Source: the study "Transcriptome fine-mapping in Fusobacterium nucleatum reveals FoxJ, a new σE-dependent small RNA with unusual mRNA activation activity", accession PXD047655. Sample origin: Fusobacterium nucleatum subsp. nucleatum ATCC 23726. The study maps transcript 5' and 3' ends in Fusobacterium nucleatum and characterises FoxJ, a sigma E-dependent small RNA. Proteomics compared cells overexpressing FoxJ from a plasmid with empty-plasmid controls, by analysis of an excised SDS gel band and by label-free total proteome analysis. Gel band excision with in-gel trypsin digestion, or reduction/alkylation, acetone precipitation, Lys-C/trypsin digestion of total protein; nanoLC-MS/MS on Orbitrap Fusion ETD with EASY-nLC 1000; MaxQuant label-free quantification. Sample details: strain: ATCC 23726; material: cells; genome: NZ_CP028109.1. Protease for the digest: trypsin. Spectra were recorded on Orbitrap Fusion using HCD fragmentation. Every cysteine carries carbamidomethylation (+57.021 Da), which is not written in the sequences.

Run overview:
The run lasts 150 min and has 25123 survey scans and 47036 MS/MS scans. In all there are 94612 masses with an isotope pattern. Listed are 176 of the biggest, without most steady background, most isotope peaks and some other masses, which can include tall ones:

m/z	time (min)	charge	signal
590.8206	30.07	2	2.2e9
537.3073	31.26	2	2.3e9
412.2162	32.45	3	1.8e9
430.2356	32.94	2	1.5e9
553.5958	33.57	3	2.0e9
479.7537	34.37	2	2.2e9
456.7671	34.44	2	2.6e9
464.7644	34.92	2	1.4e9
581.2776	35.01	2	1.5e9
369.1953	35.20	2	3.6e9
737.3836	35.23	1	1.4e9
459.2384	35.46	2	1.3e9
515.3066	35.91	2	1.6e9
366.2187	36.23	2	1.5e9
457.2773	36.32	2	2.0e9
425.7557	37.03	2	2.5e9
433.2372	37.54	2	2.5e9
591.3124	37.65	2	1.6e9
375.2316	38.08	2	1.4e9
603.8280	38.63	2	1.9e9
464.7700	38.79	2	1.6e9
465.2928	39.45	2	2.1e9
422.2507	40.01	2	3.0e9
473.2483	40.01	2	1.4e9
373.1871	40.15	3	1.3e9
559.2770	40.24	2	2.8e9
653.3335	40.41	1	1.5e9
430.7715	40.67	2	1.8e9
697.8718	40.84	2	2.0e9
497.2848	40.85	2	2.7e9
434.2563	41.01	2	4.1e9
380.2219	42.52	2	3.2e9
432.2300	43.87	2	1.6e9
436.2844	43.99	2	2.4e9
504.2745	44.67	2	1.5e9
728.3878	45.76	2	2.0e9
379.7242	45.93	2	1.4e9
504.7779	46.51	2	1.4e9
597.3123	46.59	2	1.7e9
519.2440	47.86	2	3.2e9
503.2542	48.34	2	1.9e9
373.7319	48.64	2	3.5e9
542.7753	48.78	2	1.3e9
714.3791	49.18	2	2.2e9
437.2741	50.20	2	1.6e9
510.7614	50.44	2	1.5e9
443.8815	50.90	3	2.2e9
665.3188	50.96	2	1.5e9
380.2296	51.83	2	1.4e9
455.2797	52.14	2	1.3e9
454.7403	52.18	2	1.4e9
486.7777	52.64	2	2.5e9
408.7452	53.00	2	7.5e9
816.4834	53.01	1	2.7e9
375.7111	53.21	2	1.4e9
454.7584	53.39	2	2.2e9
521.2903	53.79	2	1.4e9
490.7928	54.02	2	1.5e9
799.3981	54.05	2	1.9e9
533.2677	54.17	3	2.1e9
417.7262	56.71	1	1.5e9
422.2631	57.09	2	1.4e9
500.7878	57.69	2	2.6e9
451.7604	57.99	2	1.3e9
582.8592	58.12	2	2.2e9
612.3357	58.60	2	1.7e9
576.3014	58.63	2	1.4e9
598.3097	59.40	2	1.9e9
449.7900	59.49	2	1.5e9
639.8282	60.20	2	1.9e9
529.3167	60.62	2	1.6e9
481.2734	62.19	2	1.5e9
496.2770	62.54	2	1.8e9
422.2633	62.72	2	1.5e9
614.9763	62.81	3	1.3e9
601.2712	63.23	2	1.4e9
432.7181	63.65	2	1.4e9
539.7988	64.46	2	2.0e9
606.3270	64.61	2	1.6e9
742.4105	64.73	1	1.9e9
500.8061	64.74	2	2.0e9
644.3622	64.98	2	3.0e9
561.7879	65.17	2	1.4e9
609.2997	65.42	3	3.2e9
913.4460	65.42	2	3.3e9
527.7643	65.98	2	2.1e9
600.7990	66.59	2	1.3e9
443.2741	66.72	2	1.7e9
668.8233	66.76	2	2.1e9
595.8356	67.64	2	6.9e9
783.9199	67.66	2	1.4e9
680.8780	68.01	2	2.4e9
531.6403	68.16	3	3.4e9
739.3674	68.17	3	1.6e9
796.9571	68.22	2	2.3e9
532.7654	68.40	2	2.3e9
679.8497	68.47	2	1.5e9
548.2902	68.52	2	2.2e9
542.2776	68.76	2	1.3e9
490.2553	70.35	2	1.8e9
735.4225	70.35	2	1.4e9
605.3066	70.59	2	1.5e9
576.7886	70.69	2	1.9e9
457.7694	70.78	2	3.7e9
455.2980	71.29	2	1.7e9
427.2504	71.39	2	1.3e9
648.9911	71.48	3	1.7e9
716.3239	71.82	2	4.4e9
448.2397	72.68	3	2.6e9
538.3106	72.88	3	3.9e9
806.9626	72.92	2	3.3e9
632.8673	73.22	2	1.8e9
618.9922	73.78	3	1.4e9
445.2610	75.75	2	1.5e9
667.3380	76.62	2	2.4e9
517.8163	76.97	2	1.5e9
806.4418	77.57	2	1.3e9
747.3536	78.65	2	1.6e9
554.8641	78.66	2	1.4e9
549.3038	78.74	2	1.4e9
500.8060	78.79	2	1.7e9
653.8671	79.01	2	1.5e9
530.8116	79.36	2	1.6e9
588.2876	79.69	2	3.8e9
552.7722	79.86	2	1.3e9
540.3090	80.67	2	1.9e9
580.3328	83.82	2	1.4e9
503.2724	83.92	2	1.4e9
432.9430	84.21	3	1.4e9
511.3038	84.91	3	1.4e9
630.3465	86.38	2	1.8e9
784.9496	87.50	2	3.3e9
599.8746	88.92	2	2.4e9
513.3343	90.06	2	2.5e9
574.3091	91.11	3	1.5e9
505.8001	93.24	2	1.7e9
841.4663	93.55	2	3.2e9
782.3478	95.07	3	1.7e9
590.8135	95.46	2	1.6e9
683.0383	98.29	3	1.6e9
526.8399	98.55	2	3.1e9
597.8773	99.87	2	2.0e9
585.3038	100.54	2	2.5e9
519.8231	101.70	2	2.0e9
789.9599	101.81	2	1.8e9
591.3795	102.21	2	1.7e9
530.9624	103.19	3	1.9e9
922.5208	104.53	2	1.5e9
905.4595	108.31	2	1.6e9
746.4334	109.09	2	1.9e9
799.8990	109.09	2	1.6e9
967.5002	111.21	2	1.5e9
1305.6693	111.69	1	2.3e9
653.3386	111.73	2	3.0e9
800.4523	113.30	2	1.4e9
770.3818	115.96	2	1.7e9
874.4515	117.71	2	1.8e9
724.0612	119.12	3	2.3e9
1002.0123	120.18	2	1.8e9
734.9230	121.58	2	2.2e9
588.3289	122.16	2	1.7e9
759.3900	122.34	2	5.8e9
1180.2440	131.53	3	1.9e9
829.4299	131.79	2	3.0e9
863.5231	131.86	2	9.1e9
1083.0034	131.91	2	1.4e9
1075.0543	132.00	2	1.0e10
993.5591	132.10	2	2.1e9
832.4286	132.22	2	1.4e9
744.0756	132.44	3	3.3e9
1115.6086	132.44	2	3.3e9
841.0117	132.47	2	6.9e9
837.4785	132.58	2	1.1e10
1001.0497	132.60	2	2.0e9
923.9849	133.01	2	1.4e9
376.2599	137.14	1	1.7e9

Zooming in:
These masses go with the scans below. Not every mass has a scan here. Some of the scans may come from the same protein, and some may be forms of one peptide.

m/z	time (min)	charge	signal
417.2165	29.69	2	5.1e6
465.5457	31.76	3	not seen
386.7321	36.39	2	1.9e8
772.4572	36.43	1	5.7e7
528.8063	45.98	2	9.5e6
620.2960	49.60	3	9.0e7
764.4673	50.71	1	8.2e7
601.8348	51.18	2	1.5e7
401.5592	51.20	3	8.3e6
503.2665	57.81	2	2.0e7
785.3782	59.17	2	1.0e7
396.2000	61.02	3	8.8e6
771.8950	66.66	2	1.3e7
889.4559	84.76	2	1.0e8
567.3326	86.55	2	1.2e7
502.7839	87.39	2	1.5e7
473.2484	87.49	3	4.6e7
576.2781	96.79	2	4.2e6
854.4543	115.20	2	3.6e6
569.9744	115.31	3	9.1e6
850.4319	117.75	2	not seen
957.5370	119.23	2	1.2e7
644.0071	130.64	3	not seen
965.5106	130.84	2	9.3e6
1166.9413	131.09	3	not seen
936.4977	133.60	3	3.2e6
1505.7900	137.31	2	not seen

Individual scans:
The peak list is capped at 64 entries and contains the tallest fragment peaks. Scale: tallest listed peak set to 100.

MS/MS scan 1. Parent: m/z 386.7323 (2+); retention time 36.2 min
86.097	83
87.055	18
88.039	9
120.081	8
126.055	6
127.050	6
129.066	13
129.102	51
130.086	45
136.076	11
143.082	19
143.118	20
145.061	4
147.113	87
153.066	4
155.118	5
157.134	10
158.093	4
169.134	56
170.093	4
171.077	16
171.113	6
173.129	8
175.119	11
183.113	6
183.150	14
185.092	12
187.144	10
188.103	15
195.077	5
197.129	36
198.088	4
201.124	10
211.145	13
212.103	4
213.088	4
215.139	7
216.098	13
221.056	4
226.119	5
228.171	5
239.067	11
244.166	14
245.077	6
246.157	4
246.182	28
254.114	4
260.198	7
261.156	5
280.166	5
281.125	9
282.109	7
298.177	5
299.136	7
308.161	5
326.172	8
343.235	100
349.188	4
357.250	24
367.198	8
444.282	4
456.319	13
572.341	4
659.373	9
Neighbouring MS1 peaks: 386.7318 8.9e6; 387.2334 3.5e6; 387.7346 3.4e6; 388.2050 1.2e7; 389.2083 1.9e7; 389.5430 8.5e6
Peptide matches:
* ISGASPLK [0.95]
Interpreted peaks:
86.097	83	immonium L/I
87.055	18	n/a
88.039	9	n/a
120.081	8	n/a
126.055	6	n/a
127.050	6	n/a
129.066	13	n/a
129.102	51	y1-H2O
130.086	45	y1-NH3
136.076	11	n/a
143.082	19	n/a
143.118	20	n/a
145.061	4	n/a
147.113	87	y1
153.066	4	n/a
155.118	5	n/a
157.134	10	n/a
158.093	4	n/a
169.134	56	n/a
170.093	4	n/a
171.077	16	n/a
171.113	6	n/a
173.129	8	a2
175.119	11	n/a
183.113	6	b2-H2O
183.150	14	n/a
185.092	12	n/a
187.144	10	n/a
188.103	15	n/a
195.077	5	n/a
197.129	36	n/a
198.088	4	internal SGA-H2O
201.124	10	b2
211.145	13	n/a
212.103	4	n/a
213.088	4	n/a
215.139	7	n/a
216.098	13	internal SGA
221.056	4	n/a
226.119	5	n/a
228.171	5	n/a
239.067	11	n/a
244.166	14	n/a
245.077	6	n/a
246.157	4	n/a
246.182	28	n/a
254.114	4	n/a
260.198	7	y2
261.156	5	n/a
280.166	5	internal SPL-H2O
281.125	9	n/a
282.109	7	n/a
298.177	5	internal SPL
299.136	7	n/a
308.161	5	n/a
326.172	8	n/a
343.235	100	n/a
349.188	4	n/a
357.250	24	y3
367.198	8	n/a
444.282	4	y4
456.319	13	n/a
572.341	4	y6
659.373	9	y7

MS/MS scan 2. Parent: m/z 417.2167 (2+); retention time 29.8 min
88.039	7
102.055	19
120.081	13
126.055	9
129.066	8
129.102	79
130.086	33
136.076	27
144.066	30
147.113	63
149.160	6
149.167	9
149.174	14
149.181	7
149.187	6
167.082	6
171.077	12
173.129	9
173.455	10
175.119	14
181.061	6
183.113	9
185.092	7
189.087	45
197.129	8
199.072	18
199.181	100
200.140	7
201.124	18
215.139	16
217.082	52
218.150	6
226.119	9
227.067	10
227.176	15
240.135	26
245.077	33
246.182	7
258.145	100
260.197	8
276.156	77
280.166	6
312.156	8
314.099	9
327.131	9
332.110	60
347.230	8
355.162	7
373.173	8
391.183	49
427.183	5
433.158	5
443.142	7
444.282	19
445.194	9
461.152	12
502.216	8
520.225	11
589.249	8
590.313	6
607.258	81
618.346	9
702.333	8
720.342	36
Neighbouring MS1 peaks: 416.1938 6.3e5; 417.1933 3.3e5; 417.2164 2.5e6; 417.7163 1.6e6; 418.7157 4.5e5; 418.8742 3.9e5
Peptide matches:
* ILSEDEK [0.99]
Interpreted peaks:
88.039	7	immonium D
102.055	19	immonium E
120.081	13	n/a
126.055	9	n/a
129.066	8	n/a
129.102	79	y1-H2O
130.086	33	y1-NH3
136.076	27	n/a
144.066	30	n/a
147.113	63	y1
149.160	6	n/a
149.167	9	n/a
149.174	14	n/a
149.181	7	n/a
149.187	6	n/a
167.082	6	n/a
171.077	12	n/a
173.129	9	internal LS-CO
173.455	10	n/a
175.119	14	n/a
181.061	6	n/a
183.113	9	internal LS-H2O
185.092	7	n/a
189.087	45	internal SE-CO
197.129	8	n/a
199.072	18	internal SE-H2O
199.181	100	a2
200.140	7	n/a
201.124	18	internal LS
215.139	16	n/a
217.082	52	internal SE
218.150	6	n/a
226.119	9	n/a
227.067	10	internal ED-H2O
227.176	15	b2
240.135	26	n/a
245.077	33	internal ED
246.182	7	n/a
258.145	100	y2-H2O
260.197	8	n/a
276.156	77	y2
280.166	6	n/a
312.156	8	n/a
314.099	9	internal SED-H2O
327.131	9	n/a
332.110	60	internal SED
347.230	8	n/a
355.162	7	n/a
373.173	8	y3-H2O
391.183	49	y3
427.183	5	n/a
433.158	5	n/a
443.142	7	n/a
444.282	19	n/a
445.194	9	internal LSED
461.152	12	internal SEDE
502.216	8	y4-H2O
520.225	11	y4
589.249	8	y5-H2O
590.313	6	n/a
607.258	81	y5
618.346	9	n/a
702.333	8	y6-H2O
720.342	36	y6

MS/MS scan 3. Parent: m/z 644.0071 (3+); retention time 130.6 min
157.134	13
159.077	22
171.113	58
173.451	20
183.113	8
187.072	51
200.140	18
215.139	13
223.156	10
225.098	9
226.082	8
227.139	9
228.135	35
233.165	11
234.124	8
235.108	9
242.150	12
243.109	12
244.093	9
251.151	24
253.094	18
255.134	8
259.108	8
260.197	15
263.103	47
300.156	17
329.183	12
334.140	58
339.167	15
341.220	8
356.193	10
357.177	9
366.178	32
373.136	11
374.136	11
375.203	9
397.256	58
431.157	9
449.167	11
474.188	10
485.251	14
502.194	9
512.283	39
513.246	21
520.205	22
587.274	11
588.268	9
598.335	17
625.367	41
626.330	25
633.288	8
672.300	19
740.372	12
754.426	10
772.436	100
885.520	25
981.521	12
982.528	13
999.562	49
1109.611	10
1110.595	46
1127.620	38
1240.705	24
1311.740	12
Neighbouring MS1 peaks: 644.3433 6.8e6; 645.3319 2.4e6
Peptide matches:
* GLGEFDAIQNIFLDHLK [0.99]
Interpreted peaks:
157.134	13	n/a
159.077	22	internal GE-CO
171.113	58	b2
173.451	20	n/a
183.113	8	n/a
187.072	51	internal GE
200.140	18	a3
215.139	13	n/a
223.156	10	internal HL-CO
225.098	9	internal DH-CO
226.082	8	n/a
227.139	9	n/a
228.135	35	b3
233.165	11	n/a
234.124	8	n/a
235.108	9	internal FD-CO
242.150	12	internal IQ
243.109	12	internal QN
244.093	9	n/a
251.151	24	internal HL
253.094	18	internal DH
255.134	8	n/a
259.108	8	n/a
260.197	15	y2
263.103	47	internal FD
300.156	17	internal LGE
329.183	12	a4
334.140	58	internal GEF
339.167	15	b4-H2O
341.220	8	n/a
356.193	10	internal IQN
357.177	9	b4
366.178	32	internal LDH
373.136	11	n/a
374.136	11	n/a
375.203	9	internal NIF
397.256	58	y3
431.157	9	n/a
449.167	11	internal GEFD
474.188	10	n/a
485.251	14	n/a
502.194	9	n/a
512.283	39	y4
513.246	21	internal FLDH
520.205	22	n/a
587.274	11	n/a
588.268	9	n/a
598.335	17	n/a
625.367	41	y5
626.330	25	n/a
633.288	8	n/a
672.300	19	b7-H2O
740.372	12	n/a
754.426	10	y6-H2O
772.436	100	y6
885.520	25	y7
981.521	12	n/a
982.528	13	y8-NH3
999.562	49	y8
1109.611	10	y9-H2O
1110.595	46	y9-NH3
1127.620	38	y9
1240.705	24	y10
1311.740	12	y11

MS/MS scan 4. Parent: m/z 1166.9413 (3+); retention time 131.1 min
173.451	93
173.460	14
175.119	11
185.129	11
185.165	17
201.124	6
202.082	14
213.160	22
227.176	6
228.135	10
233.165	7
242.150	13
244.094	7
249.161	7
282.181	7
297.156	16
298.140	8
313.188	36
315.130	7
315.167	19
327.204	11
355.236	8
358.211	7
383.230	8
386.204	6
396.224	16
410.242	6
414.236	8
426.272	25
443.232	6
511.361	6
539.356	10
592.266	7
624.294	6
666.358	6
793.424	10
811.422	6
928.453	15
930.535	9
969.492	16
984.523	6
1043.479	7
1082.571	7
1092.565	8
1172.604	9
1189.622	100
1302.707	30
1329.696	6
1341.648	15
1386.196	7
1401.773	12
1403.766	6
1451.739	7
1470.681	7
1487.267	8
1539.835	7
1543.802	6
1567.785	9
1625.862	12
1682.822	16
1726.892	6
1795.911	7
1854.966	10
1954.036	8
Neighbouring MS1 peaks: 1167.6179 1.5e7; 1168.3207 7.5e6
Peptide matches:
* VLNSLADQGYEELIVQTSHVIPGIEYENLVR [0.65]
* VLNSLADQGYEELLVQTSHVIPGIEYENLVR [0.25]
The sequence fits with Ile and with Leu.
Interpreted peaks, taking the likeliest candidate:
173.451	93	n/a
173.460	14	n/a
175.119	11	y1
185.129	11	n/a
185.165	17	a2
201.124	6	n/a
202.082	14	n/a
213.160	22	b2
227.176	6	n/a
228.135	10	n/a
233.165	7	n/a
242.150	13	n/a
244.094	7	n/a
249.161	7	n/a
282.181	7	n/a
297.156	16	internal LNS-H2O
298.140	8	n/a
313.188	36	n/a
315.130	7	internal ADQ
315.167	19	internal LNS
327.204	11	b3
355.236	8	n/a
358.211	7	n/a
383.230	8	n/a
386.204	6	internal NSLA
396.224	16	b4-H2O
410.242	6	n/a
414.236	8	b4
426.272	25	n/a
443.232	6	n/a
511.361	6	n/a
539.356	10	n/a
592.266	7	n/a
624.294	6	n/a
666.358	6	n/a
793.424	10	y6
811.422	6	n/a
928.453	15	n/a
930.535	9	n/a
969.492	16	n/a
984.523	6	n/a
1043.479	7	n/a
1082.571	7	n/a
1092.565	8	y9
1172.604	9	y10-NH3
1189.622	100	y10
1302.707	30	y11
1329.696	6	y23++
1341.648	15	n/a
1386.196	7	n/a
1401.773	12	y12
1403.766	6	n/a
1451.739	7	n/a
1470.681	7	n/a
1487.267	8	n/a
1539.835	7	n/a
1543.802	6	n/a
1567.785	9	n/a
1625.862	12	y14
1682.822	16	n/a
1726.892	6	n/a
1795.911	7	n/a
1854.966	10	y16
1954.036	8	y17
Looks chimeric with: LYPNAQLGKDDLAMMQQLEGGALDFTFAETGR (3+), giving 928.453: y8 | 1043.479: y9 | 1341.648: y13 | 1470.681: y14

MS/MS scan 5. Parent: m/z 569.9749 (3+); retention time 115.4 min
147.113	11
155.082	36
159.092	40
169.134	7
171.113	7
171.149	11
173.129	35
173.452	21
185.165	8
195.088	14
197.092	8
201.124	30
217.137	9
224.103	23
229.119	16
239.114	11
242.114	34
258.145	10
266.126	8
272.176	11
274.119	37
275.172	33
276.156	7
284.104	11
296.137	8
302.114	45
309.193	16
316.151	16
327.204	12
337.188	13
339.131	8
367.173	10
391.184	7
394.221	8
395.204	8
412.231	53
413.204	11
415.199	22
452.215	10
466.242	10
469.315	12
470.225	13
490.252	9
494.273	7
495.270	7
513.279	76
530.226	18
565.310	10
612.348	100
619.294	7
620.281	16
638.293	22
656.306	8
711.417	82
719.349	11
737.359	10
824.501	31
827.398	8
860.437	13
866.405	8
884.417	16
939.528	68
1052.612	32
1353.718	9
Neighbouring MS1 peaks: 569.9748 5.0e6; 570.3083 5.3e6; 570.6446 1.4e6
Peptide matches:
* GPSIDWLDIVVTHGAK [0.99]
Interpreted peaks:
147.113	11	y1
155.082	36	b2
159.092	40	immonium W
169.134	7	n/a
171.113	7	n/a
171.149	11	n/a
173.129	35	n/a
173.452	21	n/a
185.165	8	n/a
195.088	14	internal HG
197.092	8	n/a
201.124	30	y2-NH3
217.137	9	n/a
224.103	23	b3-H2O
229.119	16	internal ID
239.114	11	internal TH
242.114	34	b3
258.145	10	y3-NH3
266.126	8	internal HGA
272.176	11	n/a
274.119	37	internal DW-CO
275.172	33	y3
276.156	7	n/a
284.104	11	n/a
296.137	8	internal THG
302.114	45	internal DW
309.193	16	n/a
316.151	16	internal SID
327.204	12	n/a
337.188	13	b4-H2O
339.131	8	n/a
367.173	10	internal THGA
391.184	7	n/a
394.221	8	y4-H2O
395.204	8	y4-NH3
412.231	53	y4
413.204	11	internal PSID
415.199	22	internal IDW
452.215	10	b5-H2O
466.242	10	n/a
469.315	12	n/a
470.225	13	b5
490.252	9	n/a
494.273	7	n/a
495.270	7	y5-H2O
513.279	76	y5
530.226	18	internal DWLD
565.310	10	n/a
612.348	100	y6
619.294	7	n/a
620.281	16	n/a
638.293	22	b6-H2O
656.306	8	b6
711.417	82	y7
719.349	11	n/a
737.359	10	n/a
824.501	31	y8
827.398	8	n/a
860.437	13	n/a
866.405	8	b8-H2O
884.417	16	b8
939.528	68	y9
1052.612	32	y10
1353.718	9	y12
Looks chimeric with: GGHVDATVLGALEVDEK (3+), giving 276.156: y2 | 391.184: y3 | 490.252: y4 | 619.294: y5 | 737.359: b8 | 860.437: y8

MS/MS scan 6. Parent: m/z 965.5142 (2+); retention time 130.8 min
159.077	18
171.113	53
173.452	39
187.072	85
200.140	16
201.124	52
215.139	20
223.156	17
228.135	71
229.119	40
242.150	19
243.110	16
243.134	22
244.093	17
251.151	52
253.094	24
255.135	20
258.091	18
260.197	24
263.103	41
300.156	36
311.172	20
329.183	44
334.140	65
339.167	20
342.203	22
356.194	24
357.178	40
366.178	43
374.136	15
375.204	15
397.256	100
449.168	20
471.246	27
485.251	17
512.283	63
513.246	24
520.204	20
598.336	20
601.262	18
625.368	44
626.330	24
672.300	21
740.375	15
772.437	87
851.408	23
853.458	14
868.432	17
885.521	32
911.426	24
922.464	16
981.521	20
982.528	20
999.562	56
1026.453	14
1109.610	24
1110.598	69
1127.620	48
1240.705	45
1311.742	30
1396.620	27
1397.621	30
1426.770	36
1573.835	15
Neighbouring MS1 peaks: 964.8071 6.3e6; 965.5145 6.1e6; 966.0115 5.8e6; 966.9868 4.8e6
Same neutral mass as scan 3, at another charge and at about the same time. The peaks in common include scan 3's y4, y5, y6, y7, y8, y9, y10 and y11.
Peptide matches:
* GLGEFDAIQNIFLDHLK [0.90]
Interpreted peaks:
159.077	18	internal GE-CO
171.113	53	b2
173.452	39	n/a
187.072	85	internal GE
200.140	16	a3
201.124	52	n/a
215.139	20	n/a
223.156	17	internal HL-CO
228.135	71	b3
229.119	40	n/a
242.150	19	internal IQ
243.110	16	internal QN
243.134	22	n/a
244.093	17	n/a
251.151	52	internal HL
253.094	24	internal DH
255.135	20	n/a
258.091	18	n/a
260.197	24	y2
263.103	41	internal FD
300.156	36	internal LGE
311.172	20	n/a
329.183	44	a4
334.140	65	internal GEF
339.167	20	b4-H2O
342.203	22	n/a
356.194	24	internal IQN
357.178	40	b4
366.178	43	internal LDH
374.136	15	n/a
375.204	15	internal NIF
397.256	100	y3
449.168	20	internal GEFD
471.246	27	n/a
485.251	17	n/a
512.283	63	y4
513.246	24	internal FLDH
520.204	20	n/a
598.336	20	n/a
601.262	18	b6-H2O
625.368	44	y5
626.330	24	n/a
672.300	21	b7-H2O
740.375	15	n/a
772.437	87	y6
851.408	23	n/a
853.458	14	n/a
868.432	17	n/a
885.521	32	y7
911.426	24	n/a
922.464	16	n/a
981.521	20	n/a
982.528	20	n/a
999.562	56	y8
1026.453	14	n/a
1109.610	24	y9-H2O
1110.598	69	y9-NH3
1127.620	48	y9
1240.705	45	y10
1311.742	30	y11
1396.620	27	n/a
1397.621	30	n/a
1426.770	36	y12
1573.835	15	y13
Looks chimeric with: DIIEIIDDDIVLQPCIDSSTICSTR (3+), giving 229.119: b2 | 342.203: b3 | 471.246: b4 | 911.426: y8 | 1026.453: y9 | 1396.620: y12

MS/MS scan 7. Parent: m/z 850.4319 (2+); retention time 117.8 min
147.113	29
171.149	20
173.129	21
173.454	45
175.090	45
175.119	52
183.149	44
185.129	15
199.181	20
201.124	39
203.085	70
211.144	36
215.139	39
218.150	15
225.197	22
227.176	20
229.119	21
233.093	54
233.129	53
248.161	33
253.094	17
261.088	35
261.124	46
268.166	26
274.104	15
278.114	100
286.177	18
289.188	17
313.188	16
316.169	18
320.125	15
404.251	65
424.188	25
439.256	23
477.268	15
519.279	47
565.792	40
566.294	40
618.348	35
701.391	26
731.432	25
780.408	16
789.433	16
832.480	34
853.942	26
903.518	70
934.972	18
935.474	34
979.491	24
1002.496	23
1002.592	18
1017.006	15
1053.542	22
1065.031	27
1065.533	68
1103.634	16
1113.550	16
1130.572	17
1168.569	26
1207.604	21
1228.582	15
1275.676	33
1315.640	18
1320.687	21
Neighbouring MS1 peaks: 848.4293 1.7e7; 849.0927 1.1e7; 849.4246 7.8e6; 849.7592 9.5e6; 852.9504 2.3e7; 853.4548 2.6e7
Peptide matches:
* YNFGDTVATLVDGVTK [0.99]
Interpreted peaks:
147.113	29	y1
171.149	20	n/a
173.129	21	n/a
173.454	45	n/a
175.090	45	n/a
175.119	52	n/a
183.149	44	n/a
185.129	15	n/a
199.181	20	n/a
201.124	39	n/a
203.085	70	n/a
211.144	36	n/a
215.139	39	n/a
218.150	15	n/a
225.197	22	n/a
227.176	20	n/a
229.119	21	n/a
233.093	54	n/a
233.129	53	n/a
248.161	33	y2
253.094	17	n/a
261.088	35	b2-NH3
261.124	46	n/a
268.166	26	internal ATL-H2O
274.104	15	internal GDT
278.114	100	b2
286.177	18	internal ATL
289.188	17	n/a
313.188	16	n/a
316.169	18	n/a
320.125	15	internal FGD
404.251	65	y4
424.188	25	n/a
439.256	23	n/a
477.268	15	n/a
519.279	47	y5
565.792	40	n/a
566.294	40	n/a
618.348	35	y6
701.391	26	n/a
731.432	25	y7
780.408	16	n/a
789.433	16	n/a
832.480	34	y8
853.942	26	n/a
903.518	70	y9
934.972	18	n/a
935.474	34	n/a
979.491	24	n/a
1002.496	23	n/a
1002.592	18	y10
1017.006	15	n/a
1053.542	22	n/a
1065.031	27	n/a
1065.533	68	n/a
1103.634	16	y11
1113.550	16	n/a
1130.572	17	n/a
1168.569	26	n/a
1207.604	21	n/a
1228.582	15	n/a
1275.676	33	y13
1315.640	18	n/a
1320.687	21	n/a

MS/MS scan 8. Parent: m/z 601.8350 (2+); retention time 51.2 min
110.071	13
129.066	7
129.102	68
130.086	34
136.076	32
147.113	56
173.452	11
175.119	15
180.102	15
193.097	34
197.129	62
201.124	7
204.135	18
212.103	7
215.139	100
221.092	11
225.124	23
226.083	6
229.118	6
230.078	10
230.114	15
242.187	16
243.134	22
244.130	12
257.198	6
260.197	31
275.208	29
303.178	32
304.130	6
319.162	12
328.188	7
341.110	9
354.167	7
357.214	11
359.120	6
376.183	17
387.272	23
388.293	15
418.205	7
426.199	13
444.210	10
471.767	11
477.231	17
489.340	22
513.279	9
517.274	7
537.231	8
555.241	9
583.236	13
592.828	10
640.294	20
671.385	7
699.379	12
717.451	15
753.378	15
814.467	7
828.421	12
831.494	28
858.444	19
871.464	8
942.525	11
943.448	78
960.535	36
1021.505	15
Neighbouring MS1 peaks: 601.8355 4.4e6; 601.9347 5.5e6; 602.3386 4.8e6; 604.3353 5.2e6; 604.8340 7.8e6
Peptide matches:
* ELENDLTLKK [0.99]
Interpreted peaks:
110.071	13	n/a
129.066	7	n/a
129.102	68	y1-H2O
130.086	34	y1-NH3
136.076	32	n/a
147.113	56	y1
173.452	11	n/a
175.119	15	n/a
180.102	15	n/a
193.097	34	n/a
197.129	62	n/a
201.124	7	n/a
204.135	18	n/a
212.103	7	n/a
215.139	100	a2
221.092	11	n/a
225.124	23	b2-H2O
226.083	6	n/a
229.118	6	n/a
230.078	10	n/a
230.114	15	n/a
242.187	16	n/a
243.134	22	b2
244.130	12	n/a
257.198	6	y2-H2O
260.197	31	n/a
275.208	29	y2
303.178	32	n/a
304.130	6	n/a
319.162	12	n/a
328.188	7	n/a
341.110	9	internal END-H2O
354.167	7	b3-H2O
357.214	11	n/a
359.120	6	internal END
376.183	17	n/a
387.272	23	n/a
388.293	15	y3
418.205	7	n/a
426.199	13	n/a
444.210	10	internal NDLT
471.767	11	y8-H2O++
477.231	17	n/a
489.340	22	y4
513.279	9	n/a
517.274	7	n/a
537.231	8	n/a
555.241	9	n/a
583.236	13	b5-H2O
592.828	10	precursor-H2O++
640.294	20	n/a
671.385	7	n/a
699.379	12	n/a
717.451	15	y6
753.378	15	n/a
814.467	7	y7-NH3
828.421	12	n/a
831.494	28	y7
858.444	19	n/a
871.464	8	n/a
942.525	11	y8-H2O
943.448	78	n/a
960.535	36	y8
1021.505	15	n/a
Looks chimeric with: NRLESVEDLK (2+), giving 260.197: y2 | 513.279: b4 | 699.379: b6 | 828.421: b7 | 943.448: b8

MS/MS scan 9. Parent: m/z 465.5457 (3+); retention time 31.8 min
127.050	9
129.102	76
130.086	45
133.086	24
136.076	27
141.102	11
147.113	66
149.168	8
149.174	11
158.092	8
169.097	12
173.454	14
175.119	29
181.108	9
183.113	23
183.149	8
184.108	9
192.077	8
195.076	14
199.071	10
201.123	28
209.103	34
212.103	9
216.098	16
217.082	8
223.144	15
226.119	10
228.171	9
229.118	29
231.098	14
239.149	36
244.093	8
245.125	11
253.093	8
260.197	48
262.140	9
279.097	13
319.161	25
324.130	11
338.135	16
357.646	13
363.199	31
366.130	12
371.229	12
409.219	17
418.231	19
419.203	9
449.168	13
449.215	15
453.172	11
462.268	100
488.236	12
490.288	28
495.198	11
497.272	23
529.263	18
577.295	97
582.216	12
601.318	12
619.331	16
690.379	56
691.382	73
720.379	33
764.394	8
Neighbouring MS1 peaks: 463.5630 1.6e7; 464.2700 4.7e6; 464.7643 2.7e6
Peptide matches: unassigned

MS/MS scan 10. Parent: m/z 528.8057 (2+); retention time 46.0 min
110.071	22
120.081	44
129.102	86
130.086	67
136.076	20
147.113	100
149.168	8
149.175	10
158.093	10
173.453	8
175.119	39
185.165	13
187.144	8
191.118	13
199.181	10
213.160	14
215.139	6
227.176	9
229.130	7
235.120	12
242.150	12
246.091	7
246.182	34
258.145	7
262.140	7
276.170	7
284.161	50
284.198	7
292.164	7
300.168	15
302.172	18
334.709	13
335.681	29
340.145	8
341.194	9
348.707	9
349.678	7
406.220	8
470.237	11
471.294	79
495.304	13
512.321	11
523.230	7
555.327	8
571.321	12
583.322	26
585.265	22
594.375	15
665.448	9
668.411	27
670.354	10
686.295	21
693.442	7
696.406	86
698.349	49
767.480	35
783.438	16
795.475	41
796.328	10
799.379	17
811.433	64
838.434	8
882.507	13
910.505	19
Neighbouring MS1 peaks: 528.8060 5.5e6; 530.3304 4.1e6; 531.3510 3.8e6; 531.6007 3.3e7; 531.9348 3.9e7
Peptide matches:
* DPSREILVK [0.99]
Interpreted peaks:
110.071	22	n/a
120.081	44	n/a
129.102	86	y1-H2O
130.086	67	y1-NH3
136.076	20	n/a
147.113	100	y1
149.168	8	n/a
149.175	10	n/a
158.093	10	n/a
173.453	8	n/a
175.119	39	n/a
185.165	13	n/a
187.144	8	n/a
191.118	13	n/a
199.181	10	n/a
213.160	14	n/a
215.139	6	n/a
227.176	9	n/a
229.130	7	n/a
235.120	12	n/a
242.150	12	n/a
246.091	7	n/a
246.182	34	y2
258.145	7	n/a
262.140	7	n/a
276.170	7	n/a
284.161	50	n/a
284.198	7	n/a
292.164	7	n/a
300.168	15	n/a
302.172	18	n/a
334.709	13	n/a
335.681	29	n/a
340.145	8	n/a
341.194	9	internal PSR
348.707	9	n/a
349.678	7	b6++
406.220	8	b7++
470.237	11	internal PSRE
471.294	79	y8++
495.304	13	n/a
512.321	11	internal REIL
523.230	7	n/a
555.327	8	n/a
571.321	12	n/a
583.322	26	internal PSREI
585.265	22	b5
594.375	15	n/a
665.448	9	n/a
668.411	27	n/a
670.354	10	a6
686.295	21	n/a
693.442	7	n/a
696.406	86	internal PSREIL
698.349	49	b6
767.480	35	n/a
783.438	16	a7
795.475	41	n/a
796.328	10	n/a
799.379	17	n/a
811.433	64	b7
838.434	8	n/a
882.507	13	a8
910.505	19	b8

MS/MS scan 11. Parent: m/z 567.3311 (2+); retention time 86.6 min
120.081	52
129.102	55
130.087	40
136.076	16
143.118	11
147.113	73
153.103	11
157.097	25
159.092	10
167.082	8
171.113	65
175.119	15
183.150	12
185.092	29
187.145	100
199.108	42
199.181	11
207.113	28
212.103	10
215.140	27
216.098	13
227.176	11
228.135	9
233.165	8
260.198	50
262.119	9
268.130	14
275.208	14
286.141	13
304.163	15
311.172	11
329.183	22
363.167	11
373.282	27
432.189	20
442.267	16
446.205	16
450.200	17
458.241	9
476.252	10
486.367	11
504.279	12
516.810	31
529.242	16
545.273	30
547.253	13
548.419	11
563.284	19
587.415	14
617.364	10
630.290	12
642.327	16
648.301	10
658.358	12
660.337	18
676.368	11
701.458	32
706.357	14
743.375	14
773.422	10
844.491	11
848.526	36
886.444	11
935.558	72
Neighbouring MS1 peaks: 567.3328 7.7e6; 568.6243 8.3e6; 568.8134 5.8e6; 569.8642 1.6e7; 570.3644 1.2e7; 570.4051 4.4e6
Peptide matches:
* TPSFNTLIIK [0.99]
Interpreted peaks:
120.081	52	immonium F
129.102	55	y1-H2O
130.087	40	y1-NH3
136.076	16	n/a
143.118	11	n/a
147.113	73	y1
153.103	11	n/a
157.097	25	internal PS-CO
159.092	10	n/a
167.082	8	internal PS-H2O
171.113	65	a2
175.119	15	n/a
183.150	12	n/a
185.092	29	internal PS
187.145	100	internal TL-CO
199.108	42	b2
199.181	11	internal LI-CO
207.113	28	n/a
212.103	10	n/a
215.140	27	internal TL
216.098	13	internal NT
227.176	11	internal LI
228.135	9	n/a
233.165	8	n/a
260.198	50	y2
262.119	9	internal FN
268.130	14	b3-H2O
275.208	14	n/a
286.141	13	b3
304.163	15	n/a
311.172	11	internal NTL-H2O
329.183	22	internal NTL
363.167	11	internal FNT
373.282	27	y3
432.189	20	n/a
442.267	16	internal NTLI
446.205	16	internal PSFN
450.200	17	internal SFNT
458.241	9	n/a
476.252	10	internal FNTL
486.367	11	y4
504.279	12	n/a
516.810	31	y9++
529.242	16	b5-H2O
545.273	30	n/a
547.253	13	b5
548.419	11	n/a
563.284	19	n/a
587.415	14	y5
617.364	10	n/a
630.290	12	b6-H2O
642.327	16	n/a
648.301	10	b6
658.358	12	n/a
660.337	18	internal PSFNTL
676.368	11	n/a
701.458	32	y6
706.357	14	n/a
743.375	14	b7-H2O
773.422	10	n/a
844.491	11	n/a
848.526	36	y7
886.444	11	n/a
935.558	72	y8

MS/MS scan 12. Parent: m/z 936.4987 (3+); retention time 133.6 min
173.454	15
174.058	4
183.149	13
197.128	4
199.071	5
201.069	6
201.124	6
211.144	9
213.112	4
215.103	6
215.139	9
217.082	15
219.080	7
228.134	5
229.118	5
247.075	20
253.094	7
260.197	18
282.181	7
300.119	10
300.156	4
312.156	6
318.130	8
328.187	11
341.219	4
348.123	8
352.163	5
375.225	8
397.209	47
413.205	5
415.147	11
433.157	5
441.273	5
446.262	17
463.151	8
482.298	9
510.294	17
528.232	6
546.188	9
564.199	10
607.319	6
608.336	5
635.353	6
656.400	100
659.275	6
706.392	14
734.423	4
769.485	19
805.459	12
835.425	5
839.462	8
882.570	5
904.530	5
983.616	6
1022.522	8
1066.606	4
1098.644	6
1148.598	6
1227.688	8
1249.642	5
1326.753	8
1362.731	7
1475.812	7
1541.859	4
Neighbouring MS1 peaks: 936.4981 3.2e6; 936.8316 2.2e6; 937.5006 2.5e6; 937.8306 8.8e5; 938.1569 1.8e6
Peptide matches:
* MDTDTIVAGLLHDVVEDTLIPIADIK [0.99]
Interpreted peaks:
173.454	15	n/a
174.058	4	n/a
183.149	13	internal IP-CO
197.128	4	internal TI-H2O
199.071	5	internal DT-H2O
201.069	6	n/a
201.124	6	internal VE-CO
211.144	9	internal IP
213.112	4	n/a
215.103	6	internal DV
215.139	9	internal TI
217.082	15	internal DT
219.080	7	a2
228.134	5	internal VAG
229.118	5	internal VE
247.075	20	b2
253.094	7	internal HD
260.197	18	y2
282.181	7	internal PIA
300.119	10	internal TDT-H2O
300.156	4	internal IAD
312.156	6	n/a
318.130	8	internal TDT
328.187	11	internal VVE
341.219	4	internal IVAG
348.123	8	b3
352.163	5	internal HDV
375.225	8	y3
397.209	47	internal PIAD
413.205	5	n/a
415.147	11	n/a
433.157	5	internal DTDT
441.273	5	n/a
446.262	17	y4
463.151	8	b4
482.298	9	n/a
510.294	17	internal PIADI
528.232	6	n/a
546.188	9	b5-H2O
564.199	10	b5
607.319	6	n/a
608.336	5	n/a
635.353	6	n/a
656.400	100	y6
659.275	6	b6-H2O
706.392	14	n/a
734.423	4	n/a
769.485	19	y7
805.459	12	n/a
835.425	5	n/a
839.462	8	y15++
882.570	5	y8
904.530	5	n/a
983.616	6	y9
1022.522	8	n/a
1066.606	4	n/a
1098.644	6	y10
1148.598	6	n/a
1227.688	8	y11
1249.642	5	n/a
1326.753	8	y12
1362.731	7	n/a
1475.812	7	n/a
1541.859	4	n/a

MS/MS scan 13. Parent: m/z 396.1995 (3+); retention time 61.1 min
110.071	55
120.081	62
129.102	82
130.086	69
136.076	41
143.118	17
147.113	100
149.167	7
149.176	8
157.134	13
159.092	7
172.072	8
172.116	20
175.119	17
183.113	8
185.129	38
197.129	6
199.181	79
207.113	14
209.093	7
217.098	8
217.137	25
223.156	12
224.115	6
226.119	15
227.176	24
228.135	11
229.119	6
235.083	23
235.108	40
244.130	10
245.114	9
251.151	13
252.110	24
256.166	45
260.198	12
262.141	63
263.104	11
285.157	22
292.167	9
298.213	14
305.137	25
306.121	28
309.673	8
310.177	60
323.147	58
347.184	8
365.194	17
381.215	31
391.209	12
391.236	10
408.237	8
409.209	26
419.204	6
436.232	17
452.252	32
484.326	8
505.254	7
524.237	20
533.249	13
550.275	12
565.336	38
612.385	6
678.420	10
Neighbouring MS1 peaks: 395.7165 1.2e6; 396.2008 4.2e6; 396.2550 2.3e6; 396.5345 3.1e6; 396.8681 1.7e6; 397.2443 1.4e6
Peptide matches:
* ANHLNLDFDK [0.99]
Interpreted peaks:
110.071	55	immonium H
120.081	62	immonium F
129.102	82	y1-H2O
130.086	69	y1-NH3
136.076	41	n/a
143.118	17	n/a
147.113	100	y1
149.167	7	n/a
149.176	8	n/a
157.134	13	n/a
159.092	7	n/a
172.072	8	n/a
172.116	20	n/a
175.119	17	n/a
183.113	8	n/a
185.129	38	n/a
197.129	6	n/a
199.181	79	n/a
207.113	14	n/a
209.093	7	n/a
217.098	8	n/a
217.137	25	n/a
223.156	12	n/a
224.115	6	n/a
226.119	15	n/a
227.176	24	n/a
228.135	11	n/a
229.119	6	n/a
235.083	23	n/a
235.108	40	n/a
244.130	10	y2-H2O
245.114	9	y2-NH3
251.151	13	n/a
252.110	24	n/a
256.166	45	n/a
260.198	12	n/a
262.141	63	y2
263.104	11	n/a
285.157	22	n/a
292.167	9	n/a
298.213	14	n/a
305.137	25	b3-H2O
306.121	28	b3-NH3
309.673	8	n/a
310.177	60	n/a
323.147	58	b3
347.184	8	n/a
365.194	17	internal NHL
381.215	31	n/a
391.209	12	n/a
391.236	10	n/a
408.237	8	a4
409.209	26	y3
419.204	6	b4-NH3
436.232	17	b4
452.252	32	n/a
484.326	8	n/a
505.254	7	n/a
524.237	20	y4
533.249	13	b5-NH3
550.275	12	b5
565.336	38	n/a
612.385	6	n/a
678.420	10	n/a

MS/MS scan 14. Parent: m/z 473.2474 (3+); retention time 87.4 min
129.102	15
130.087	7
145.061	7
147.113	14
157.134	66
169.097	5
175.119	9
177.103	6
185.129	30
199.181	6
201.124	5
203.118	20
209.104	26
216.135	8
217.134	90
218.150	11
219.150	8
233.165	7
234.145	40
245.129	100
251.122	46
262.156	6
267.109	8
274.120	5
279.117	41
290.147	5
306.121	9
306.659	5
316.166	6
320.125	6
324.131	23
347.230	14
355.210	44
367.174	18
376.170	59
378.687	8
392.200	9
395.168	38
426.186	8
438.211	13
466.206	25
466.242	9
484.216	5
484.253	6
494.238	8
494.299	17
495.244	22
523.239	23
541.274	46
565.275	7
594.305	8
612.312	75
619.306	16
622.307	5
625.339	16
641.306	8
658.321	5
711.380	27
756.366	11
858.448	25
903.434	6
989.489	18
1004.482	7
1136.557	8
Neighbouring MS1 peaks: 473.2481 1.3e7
Peptide matches:
* LAPFMFVAGEHAK [0.99]
Interpreted peaks:
129.102	15	y1-H2O
130.087	7	y1-NH3
145.061	7	n/a
147.113	14	y1
157.134	66	a2
169.097	5	n/a
175.119	9	n/a
177.103	6	n/a
185.129	30	b2
199.181	6	n/a
201.124	5	y2-NH3
203.118	20	n/a
209.104	26	n/a
216.135	8	n/a
217.134	90	n/a
218.150	11	y2
219.150	8	n/a
233.165	7	n/a
234.145	40	n/a
245.129	100	n/a
251.122	46	n/a
262.156	6	n/a
267.109	8	n/a
274.120	5	n/a
279.117	41	n/a
290.147	5	n/a
306.121	9	internal GEH-H2O
306.659	5	y6++
316.166	6	internal APF
320.125	6	n/a
324.131	23	internal GEH
347.230	14	n/a
355.210	44	y3
367.174	18	n/a
376.170	59	internal PFM
378.687	8	n/a
392.200	9	n/a
395.168	38	internal AGEH
426.186	8	internal FMF
438.211	13	n/a
466.206	25	n/a
466.242	9	y4-H2O
484.216	5	n/a
484.253	6	y4
494.238	8	n/a
494.299	17	n/a
495.244	22	y9++
523.239	23	internal PFMF
541.274	46	y5
565.275	7	n/a
594.305	8	y6-H2O
612.312	75	y6
619.306	16	n/a
622.307	5	internal PFMFV
625.339	16	n/a
641.306	8	n/a
658.321	5	n/a
711.380	27	y7
756.366	11	n/a
858.448	25	y8
903.434	6	n/a
989.489	18	y9
1004.482	7	n/a
1136.557	8	y10

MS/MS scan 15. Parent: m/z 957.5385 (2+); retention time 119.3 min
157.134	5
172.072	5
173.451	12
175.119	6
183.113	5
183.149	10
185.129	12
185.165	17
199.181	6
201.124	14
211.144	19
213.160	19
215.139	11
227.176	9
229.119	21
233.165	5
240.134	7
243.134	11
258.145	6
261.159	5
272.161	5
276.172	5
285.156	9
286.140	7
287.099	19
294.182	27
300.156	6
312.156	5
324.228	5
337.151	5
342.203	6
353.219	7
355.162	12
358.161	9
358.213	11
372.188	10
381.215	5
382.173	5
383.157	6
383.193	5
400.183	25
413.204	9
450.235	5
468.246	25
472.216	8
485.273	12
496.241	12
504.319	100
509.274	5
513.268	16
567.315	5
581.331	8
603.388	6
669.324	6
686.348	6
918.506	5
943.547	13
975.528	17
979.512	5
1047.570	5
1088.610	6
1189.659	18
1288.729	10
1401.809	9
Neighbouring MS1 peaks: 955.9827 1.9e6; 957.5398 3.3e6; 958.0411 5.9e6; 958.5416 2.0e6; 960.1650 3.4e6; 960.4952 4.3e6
Peptide matches:
* LDGNILVTLGSNNVPLFK [0.99]
Interpreted peaks:
157.134	5	n/a
172.072	5	internal GN
173.451	12	n/a
175.119	6	n/a
183.113	5	n/a
183.149	10	internal PL-CO
185.129	12	n/a
185.165	17	internal LV-CO
199.181	6	internal IL-CO
201.124	14	a2
211.144	19	internal PL
213.160	19	internal LV
215.139	11	internal TL
227.176	9	internal IL
229.119	21	b2
233.165	5	internal LF-CO
240.134	7	n/a
243.134	11	n/a
258.145	6	a3
261.159	5	internal LF
272.161	5	internal TLG
276.172	5	y2-H2O
285.156	9	internal GNI
286.140	7	b3
287.099	19	internal DGN
294.182	27	y2
300.156	6	n/a
312.156	5	n/a
324.228	5	n/a
337.151	5	n/a
342.203	6	n/a
353.219	7	n/a
355.162	12	n/a
358.161	9	n/a
358.213	11	internal PLF
372.188	10	a4
381.215	5	n/a
382.173	5	b4-H2O
383.157	6	b4-NH3
383.193	5	n/a
400.183	25	b4
413.204	9	n/a
450.235	5	n/a
468.246	25	n/a
472.216	8	n/a
485.273	12	a5
496.241	12	b5-NH3
504.319	100	y4
509.274	5	n/a
513.268	16	b5
567.315	5	n/a
581.331	8	n/a
603.388	6	y5
669.324	6	n/a
686.348	6	n/a
918.506	5	y8
943.547	13	n/a
975.528	17	y9
979.512	5	n/a
1047.570	5	n/a
1088.610	6	y10
1189.659	18	y11
1288.729	10	y12
1401.809	9	y13

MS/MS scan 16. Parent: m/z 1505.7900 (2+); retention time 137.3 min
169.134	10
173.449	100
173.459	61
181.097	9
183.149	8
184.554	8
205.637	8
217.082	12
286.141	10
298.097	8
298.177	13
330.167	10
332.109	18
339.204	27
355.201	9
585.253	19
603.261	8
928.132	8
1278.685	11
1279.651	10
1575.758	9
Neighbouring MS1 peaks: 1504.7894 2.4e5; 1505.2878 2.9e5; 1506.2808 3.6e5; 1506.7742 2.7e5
Peptide matches: no peptide assigned

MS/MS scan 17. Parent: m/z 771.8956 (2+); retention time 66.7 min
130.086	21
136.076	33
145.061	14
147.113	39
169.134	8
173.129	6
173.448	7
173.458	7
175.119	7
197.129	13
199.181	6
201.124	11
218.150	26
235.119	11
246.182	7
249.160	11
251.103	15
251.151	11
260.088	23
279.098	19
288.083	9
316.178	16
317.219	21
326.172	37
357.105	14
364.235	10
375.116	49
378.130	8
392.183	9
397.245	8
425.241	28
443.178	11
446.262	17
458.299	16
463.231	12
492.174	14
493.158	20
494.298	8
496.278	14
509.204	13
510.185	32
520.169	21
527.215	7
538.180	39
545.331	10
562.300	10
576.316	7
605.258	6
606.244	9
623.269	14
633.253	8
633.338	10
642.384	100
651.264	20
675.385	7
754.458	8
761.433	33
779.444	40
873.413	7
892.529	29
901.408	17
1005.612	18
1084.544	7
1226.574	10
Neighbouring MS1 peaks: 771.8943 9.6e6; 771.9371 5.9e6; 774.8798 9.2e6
Peptide matches:
* SGDDYIIHPVEVAK [0.99]
Interpreted peaks:
130.086	21	y1-NH3
136.076	33	immonium Y
145.061	14	b2
147.113	39	y1
169.134	8	internal PV-CO
173.129	6	n/a
173.448	7	n/a
173.458	7	n/a
175.119	7	n/a
197.129	13	internal PV
199.181	6	n/a
201.124	11	y2-NH3
218.150	26	y2
235.119	11	internal HP
246.182	7	n/a
249.160	11	n/a
251.103	15	internal DY-CO
251.151	11	internal IH
260.088	23	b3
279.098	19	internal DY
288.083	9	internal GDD
316.178	16	n/a
317.219	21	y3
326.172	37	internal PVE
357.105	14	b4-H2O
364.235	10	internal IIH
375.116	49	b4
378.130	8	n/a
392.183	9	internal DYI
397.245	8	n/a
425.241	28	internal PVEV
443.178	11	n/a
446.262	17	y4
458.299	16	n/a
463.231	12	internal HPVE
492.174	14	n/a
493.158	20	n/a
494.298	8	n/a
496.278	14	internal PVEVA
509.204	13	n/a
510.185	32	a5
520.169	21	b5-H2O
527.215	7	n/a
538.180	39	b5
545.331	10	y5
562.300	10	n/a
576.316	7	n/a
605.258	6	n/a
606.244	9	n/a
623.269	14	a6
633.253	8	b6-H2O
633.338	10	n/a
642.384	100	y6
651.264	20	b6
675.385	7	n/a
754.458	8	n/a
761.433	33	y7-H2O
779.444	40	y7
873.413	7	a8
892.529	29	y8
901.408	17	b8
1005.612	18	y9
1084.544	7	n/a
1226.574	10	b11

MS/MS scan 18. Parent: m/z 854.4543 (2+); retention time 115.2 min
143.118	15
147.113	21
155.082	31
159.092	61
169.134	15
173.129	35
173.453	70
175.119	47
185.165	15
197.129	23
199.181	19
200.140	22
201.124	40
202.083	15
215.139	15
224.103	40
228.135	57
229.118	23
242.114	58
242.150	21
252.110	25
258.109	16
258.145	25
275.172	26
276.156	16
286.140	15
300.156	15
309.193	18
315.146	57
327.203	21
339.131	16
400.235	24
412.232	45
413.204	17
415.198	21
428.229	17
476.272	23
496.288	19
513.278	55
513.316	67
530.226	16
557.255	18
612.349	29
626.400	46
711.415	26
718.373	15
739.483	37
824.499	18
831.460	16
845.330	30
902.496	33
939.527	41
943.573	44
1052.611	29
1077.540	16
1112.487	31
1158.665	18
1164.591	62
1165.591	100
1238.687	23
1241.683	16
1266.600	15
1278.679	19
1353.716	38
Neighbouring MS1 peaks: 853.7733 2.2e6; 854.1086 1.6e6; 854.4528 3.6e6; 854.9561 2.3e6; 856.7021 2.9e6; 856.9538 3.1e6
The same neutral mass as scan 5, in a different charge state and at about the same time. Shared peaks include scan 5's y4, y5, y6, y7, y8, y9, y10 and y12.
Peptide matches:
* GPSIDWLDIVVTHGAK [0.99]
Interpreted peaks:
143.118	15	n/a
147.113	21	y1
155.082	31	b2
159.092	61	immonium W
169.134	15	n/a
173.129	35	n/a
173.453	70	n/a
175.119	47	n/a
185.165	15	n/a
197.129	23	n/a
199.181	19	n/a
200.140	22	y2-H2O
201.124	40	y2-NH3
202.083	15	n/a
215.139	15	n/a
224.103	40	b3-H2O
228.135	57	n/a
229.118	23	n/a
242.114	58	b3
242.150	21	n/a
252.110	25	n/a
258.109	16	n/a
258.145	25	y3-NH3
275.172	26	y3
276.156	16	n/a
286.140	15	n/a
300.156	15	n/a
309.193	18	n/a
315.146	57	n/a
327.203	21	n/a
339.131	16	n/a
400.235	24	n/a
412.232	45	y4
413.204	17	internal PSID
415.198	21	internal IDW
428.229	17	n/a
476.272	23	n/a
496.288	19	n/a
513.278	55	y5
513.316	67	n/a
530.226	16	internal DWLD
557.255	18	n/a
612.349	29	y6
626.400	46	n/a
711.415	26	y7
718.373	15	n/a
739.483	37	n/a
824.499	18	y8
831.460	16	n/a
845.330	30	n/a
902.496	33	n/a
939.527	41	y9
943.573	44	n/a
1052.611	29	y10
1077.540	16	n/a
1112.487	31	n/a
1158.665	18	n/a
1164.591	62	n/a
1165.591	100	n/a
1238.687	23	y11
1241.683	16	n/a
1266.600	15	n/a
1278.679	19	b12-H2O
1353.716	38	y12

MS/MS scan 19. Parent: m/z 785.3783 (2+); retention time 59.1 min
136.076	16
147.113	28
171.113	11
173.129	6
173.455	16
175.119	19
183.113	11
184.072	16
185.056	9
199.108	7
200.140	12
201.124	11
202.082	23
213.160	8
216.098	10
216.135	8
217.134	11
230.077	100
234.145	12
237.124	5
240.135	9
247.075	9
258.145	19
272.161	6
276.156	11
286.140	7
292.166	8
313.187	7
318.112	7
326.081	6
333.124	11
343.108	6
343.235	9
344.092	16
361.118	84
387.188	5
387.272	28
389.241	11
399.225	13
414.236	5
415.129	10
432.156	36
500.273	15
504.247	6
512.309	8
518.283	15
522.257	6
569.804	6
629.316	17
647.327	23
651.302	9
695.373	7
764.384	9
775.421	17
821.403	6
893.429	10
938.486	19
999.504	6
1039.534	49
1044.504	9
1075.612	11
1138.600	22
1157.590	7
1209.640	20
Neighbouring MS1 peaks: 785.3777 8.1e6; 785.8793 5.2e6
Peptide matches:
* NDMAVTYKEELEK [0.99]
Interpreted peaks:
136.076	16	immonium Y
147.113	28	y1
171.113	11	internal AV
173.129	6	internal VT-CO
173.455	16	n/a
175.119	19	n/a
183.113	11	internal VT-H2O
184.072	16	n/a
185.056	9	n/a
199.108	7	n/a
200.140	12	n/a
201.124	11	internal VT
202.082	23	a2
213.160	8	n/a
216.098	10	n/a
216.135	8	n/a
217.134	11	n/a
230.077	100	b2
234.145	12	n/a
237.124	5	n/a
240.135	9	n/a
247.075	9	internal DM
258.145	19	y2-H2O
272.161	6	internal AVT
276.156	11	y2
286.140	7	n/a
292.166	8	internal YK
313.187	7	n/a
318.112	7	internal DMA
326.081	6	n/a
333.124	11	a3
343.108	6	b3-H2O
343.235	9	n/a
344.092	16	b3-NH3
361.118	84	b3
387.188	5	internal KEE
387.272	28	n/a
389.241	11	y3
399.225	13	n/a
414.236	5	n/a
415.129	10	b4-NH3
432.156	36	b4
500.273	15	y4-H2O
504.247	6	n/a
512.309	8	n/a
518.283	15	y4
522.257	6	internal TYKE
569.804	6	y9++
629.316	17	y5-H2O
647.327	23	y5
651.302	9	n/a
695.373	7	n/a
764.384	9	n/a
775.421	17	y6
821.403	6	n/a
893.429	10	n/a
938.486	19	y7
999.504	6	n/a
1039.534	49	y8
1044.504	9	n/a
1075.612	11	n/a
1138.600	22	y9
1157.590	7	n/a
1209.640	20	y10
Looks chimeric with: TPSKIDAYGAGYISK (2+), giving 199.108: b2 | 234.145: y2 | 286.140: b3 | 414.236: b4 | 695.373: y7 | 1044.504: y10 | 1157.590: y11

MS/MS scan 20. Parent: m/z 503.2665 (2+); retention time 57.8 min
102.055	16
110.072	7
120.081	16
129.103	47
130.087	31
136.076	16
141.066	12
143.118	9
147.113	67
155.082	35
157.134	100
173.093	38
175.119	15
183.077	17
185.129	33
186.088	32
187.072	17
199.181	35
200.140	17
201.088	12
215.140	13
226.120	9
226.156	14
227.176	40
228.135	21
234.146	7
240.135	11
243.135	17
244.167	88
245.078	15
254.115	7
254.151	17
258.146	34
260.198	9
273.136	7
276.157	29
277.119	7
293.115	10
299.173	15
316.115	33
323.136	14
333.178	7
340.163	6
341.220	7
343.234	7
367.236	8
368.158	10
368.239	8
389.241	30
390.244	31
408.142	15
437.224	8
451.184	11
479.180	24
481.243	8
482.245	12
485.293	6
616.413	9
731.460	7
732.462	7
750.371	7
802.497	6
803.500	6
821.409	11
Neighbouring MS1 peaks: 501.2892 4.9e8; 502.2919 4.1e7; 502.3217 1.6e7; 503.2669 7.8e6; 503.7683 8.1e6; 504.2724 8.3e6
Peptide matches:
* ALADEYVPK [0.99]
Interpreted peaks:
102.055	16	immonium E
110.072	7	n/a
120.081	16	n/a
129.103	47	y1-H2O
130.087	31	y1-NH3
136.076	16	immonium Y
141.066	12	n/a
143.118	9	n/a
147.113	67	y1
155.082	35	n/a
157.134	100	a2
173.093	38	n/a
175.119	15	n/a
183.077	17	n/a
185.129	33	b2
186.088	32	n/a
187.072	17	n/a
199.181	35	n/a
200.140	17	n/a
201.088	12	n/a
215.140	13	n/a
226.120	9	n/a
226.156	14	y2-H2O
227.176	40	n/a
228.135	21	n/a
234.146	7	n/a
240.135	11	n/a
243.135	17	n/a
244.167	88	y2
245.078	15	n/a
254.115	7	n/a
254.151	17	n/a
258.146	34	n/a
260.198	9	n/a
273.136	7	n/a
276.157	29	n/a
277.119	7	n/a
293.115	10	n/a
299.173	15	n/a
316.115	33	internal ADE
323.136	14	n/a
333.178	7	n/a
340.163	6	n/a
341.220	7	n/a
343.234	7	y3
367.236	8	n/a
368.158	10	n/a
368.239	8	n/a
389.241	30	n/a
390.244	31	n/a
408.142	15	internal DEY
437.224	8	n/a
451.184	11	n/a
479.180	24	internal ADEY
481.243	8	n/a
482.245	12	n/a
485.293	6	n/a
616.413	9	n/a
731.460	7	n/a
732.462	7	n/a
750.371	7	y6
802.497	6	n/a
803.500	6	n/a
821.409	11	y7

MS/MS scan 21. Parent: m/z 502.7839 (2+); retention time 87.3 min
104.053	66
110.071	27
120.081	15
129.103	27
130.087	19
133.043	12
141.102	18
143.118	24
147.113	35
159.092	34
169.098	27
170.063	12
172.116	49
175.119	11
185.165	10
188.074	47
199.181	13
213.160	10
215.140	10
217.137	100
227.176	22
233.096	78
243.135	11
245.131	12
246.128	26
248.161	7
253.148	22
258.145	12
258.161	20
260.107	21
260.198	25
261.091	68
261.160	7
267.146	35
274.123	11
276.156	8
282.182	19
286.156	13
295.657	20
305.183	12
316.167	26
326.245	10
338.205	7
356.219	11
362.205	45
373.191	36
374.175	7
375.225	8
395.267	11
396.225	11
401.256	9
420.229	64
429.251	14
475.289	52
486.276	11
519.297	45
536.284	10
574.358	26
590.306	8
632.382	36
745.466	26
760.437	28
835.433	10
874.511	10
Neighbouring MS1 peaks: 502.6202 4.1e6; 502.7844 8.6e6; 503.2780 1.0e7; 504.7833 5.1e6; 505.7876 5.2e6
Peptide matches:
* MIWVIGGTK [0.99]
Interpreted peaks:
104.053	66	immonium M
110.071	27	n/a
120.081	15	n/a
129.103	27	y1-H2O
130.087	19	y1-NH3
133.043	12	n/a
141.102	18	n/a
143.118	24	n/a
147.113	35	y1
159.092	34	immonium W
169.098	27	n/a
170.063	12	n/a
172.116	49	n/a
175.119	11	n/a
185.165	10	n/a
188.074	47	n/a
199.181	13	n/a
213.160	10	n/a
215.140	10	n/a
217.137	100	a2
227.176	22	n/a
233.096	78	n/a
243.135	11	n/a
245.131	12	b2
246.128	26	n/a
248.161	7	y2
253.148	22	n/a
258.145	12	n/a
258.161	20	n/a
260.107	21	n/a
260.198	25	n/a
261.091	68	n/a
261.160	7	n/a
267.146	35	n/a
274.123	11	n/a
276.156	8	n/a
282.182	19	n/a
286.156	13	n/a
295.657	20	n/a
305.183	12	y3
316.167	26	n/a
326.245	10	n/a
338.205	7	n/a
356.219	11	n/a
362.205	45	y4
373.191	36	n/a
374.175	7	n/a
375.225	8	n/a
395.267	11	n/a
396.225	11	n/a
401.256	9	n/a
420.229	64	n/a
429.251	14	n/a
475.289	52	y5
486.276	11	n/a
519.297	45	n/a
536.284	10	n/a
574.358	26	y6
590.306	8	n/a
632.382	36	n/a
745.466	26	n/a
760.437	28	y7
835.433	10	n/a
874.511	10	n/a

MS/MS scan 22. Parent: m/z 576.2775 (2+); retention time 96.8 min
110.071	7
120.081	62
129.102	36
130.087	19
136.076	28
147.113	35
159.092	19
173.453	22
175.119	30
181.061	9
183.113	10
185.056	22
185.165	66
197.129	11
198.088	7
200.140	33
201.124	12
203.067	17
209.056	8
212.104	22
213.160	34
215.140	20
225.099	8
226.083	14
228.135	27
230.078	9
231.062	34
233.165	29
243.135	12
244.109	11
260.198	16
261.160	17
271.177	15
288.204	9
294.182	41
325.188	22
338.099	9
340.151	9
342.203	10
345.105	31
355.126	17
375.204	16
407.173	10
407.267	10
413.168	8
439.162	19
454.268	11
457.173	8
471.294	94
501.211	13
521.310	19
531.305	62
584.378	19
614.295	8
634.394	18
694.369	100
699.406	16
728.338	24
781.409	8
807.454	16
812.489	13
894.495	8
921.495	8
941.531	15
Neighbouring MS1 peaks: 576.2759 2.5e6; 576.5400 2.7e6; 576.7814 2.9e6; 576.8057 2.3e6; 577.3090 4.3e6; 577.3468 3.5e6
Peptide matches:
* DDNIYGWLR [0.99]
Interpreted peaks:
110.071	7	n/a
120.081	62	n/a
129.102	36	n/a
130.087	19	n/a
136.076	28	immonium Y
147.113	35	n/a
159.092	19	immonium W
173.453	22	n/a
175.119	30	y1
181.061	9	n/a
183.113	10	n/a
185.056	22	n/a
185.165	66	n/a
197.129	11	n/a
198.088	7	n/a
200.140	33	n/a
201.124	12	n/a
203.067	17	a2
209.056	8	n/a
212.104	22	n/a
213.160	34	n/a
215.140	20	n/a
225.099	8	n/a
226.083	14	n/a
228.135	27	n/a
230.078	9	n/a
231.062	34	b2
233.165	29	n/a
243.135	12	n/a
244.109	11	n/a
260.198	16	n/a
261.160	17	n/a
271.177	15	y2-NH3
288.204	9	y2
294.182	41	n/a
325.188	22	n/a
338.099	9	n/a
340.151	9	n/a
342.203	10	n/a
345.105	31	b3
355.126	17	n/a
375.204	16	n/a
407.173	10	internal YGW
407.267	10	n/a
413.168	8	n/a
439.162	19	n/a
454.268	11	n/a
457.173	8	n/a
471.294	94	n/a
501.211	13	n/a
521.310	19	n/a
531.305	62	y4
584.378	19	n/a
614.295	8	n/a
634.394	18	n/a
694.369	100	y5
699.406	16	n/a
728.338	24	n/a
781.409	8	n/a
807.454	16	y6
812.489	13	n/a
894.495	8	n/a
921.495	8	y7
941.531	15	n/a

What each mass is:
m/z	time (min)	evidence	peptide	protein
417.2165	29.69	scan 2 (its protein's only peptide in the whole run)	ILSEDEK	MFS transporter (D5RAC3) (rests on one peptide)
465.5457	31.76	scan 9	unknown	-
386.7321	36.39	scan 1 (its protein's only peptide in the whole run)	ISGASPLK	sfuB (rests on one peptide)
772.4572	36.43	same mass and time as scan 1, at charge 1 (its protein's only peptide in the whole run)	ISGASPLK	sfuB (rests on one peptide)
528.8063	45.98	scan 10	DPSREILVK	relA
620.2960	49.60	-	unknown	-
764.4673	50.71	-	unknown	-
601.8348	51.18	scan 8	ELENDLTLKK	relA
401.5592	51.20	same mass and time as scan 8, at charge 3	ELENDLTLKK	relA
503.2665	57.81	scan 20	ALADEYVPK	cbiK
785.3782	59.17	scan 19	NDMAVTYKEELEK	cbiK
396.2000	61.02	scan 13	ANHLNLDFDK	relA
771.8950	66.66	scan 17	SGDDYIIHPVEVAK	relA
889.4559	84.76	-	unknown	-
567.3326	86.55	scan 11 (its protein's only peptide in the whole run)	TPSFNTLIIK	Uncharacterized protein (D5RC92) (rests on one peptide)
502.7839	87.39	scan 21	MIWVIGGTK	cobK
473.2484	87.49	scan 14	LAPFMFVAGEHAK	cbiK
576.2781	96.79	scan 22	DDNIYGWLR	relA
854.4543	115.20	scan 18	GPSIDWLDIVVTHGAK	relA
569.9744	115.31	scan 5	GPSIDWLDIVVTHGAK	relA
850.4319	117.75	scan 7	YNFGDTVATLVDGVTK	relA
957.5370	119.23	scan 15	LDGNILVTLGSNNVPLFK	cobK
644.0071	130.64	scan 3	GLGEFDAIQNIFLDHLK	cbiK
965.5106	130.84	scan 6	GLGEFDAIQNIFLDHLK	cbiK
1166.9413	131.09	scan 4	VLNSLADQGYEELIVQTSHVIPGIEYENLVR (I or L uncertain)	cbiK
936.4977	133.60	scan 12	MDTDTIVAGLLHDVVEDTLIPIADIK	relA
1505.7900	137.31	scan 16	unknown	-

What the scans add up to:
- Scans 3, 4, 6, 14, 19 and 20: 5 peptides of Cobalt chelatase (CbiK) (cbiK, D5REW9). These scans cover residues 75-105, 136-144, 208-233 and 245-261 of its 283 residues.
- Scans 5, 7, 8, 10, 12, 13, 17, 18 and 22: 8 peptides of RelA/SpoT family protein (relA, D5RBD6). These scans cover residues 14-23, 42-55, 62-103, 349-357, 450-465, 501-510 and 627-635 of its 725 residues.
- Scans 15 and 21: 2 peptides of Precorrin-6A reductase (cobK, D5R9Z2). These scans cover residues 19-27 and 142-159 of its 266 residues.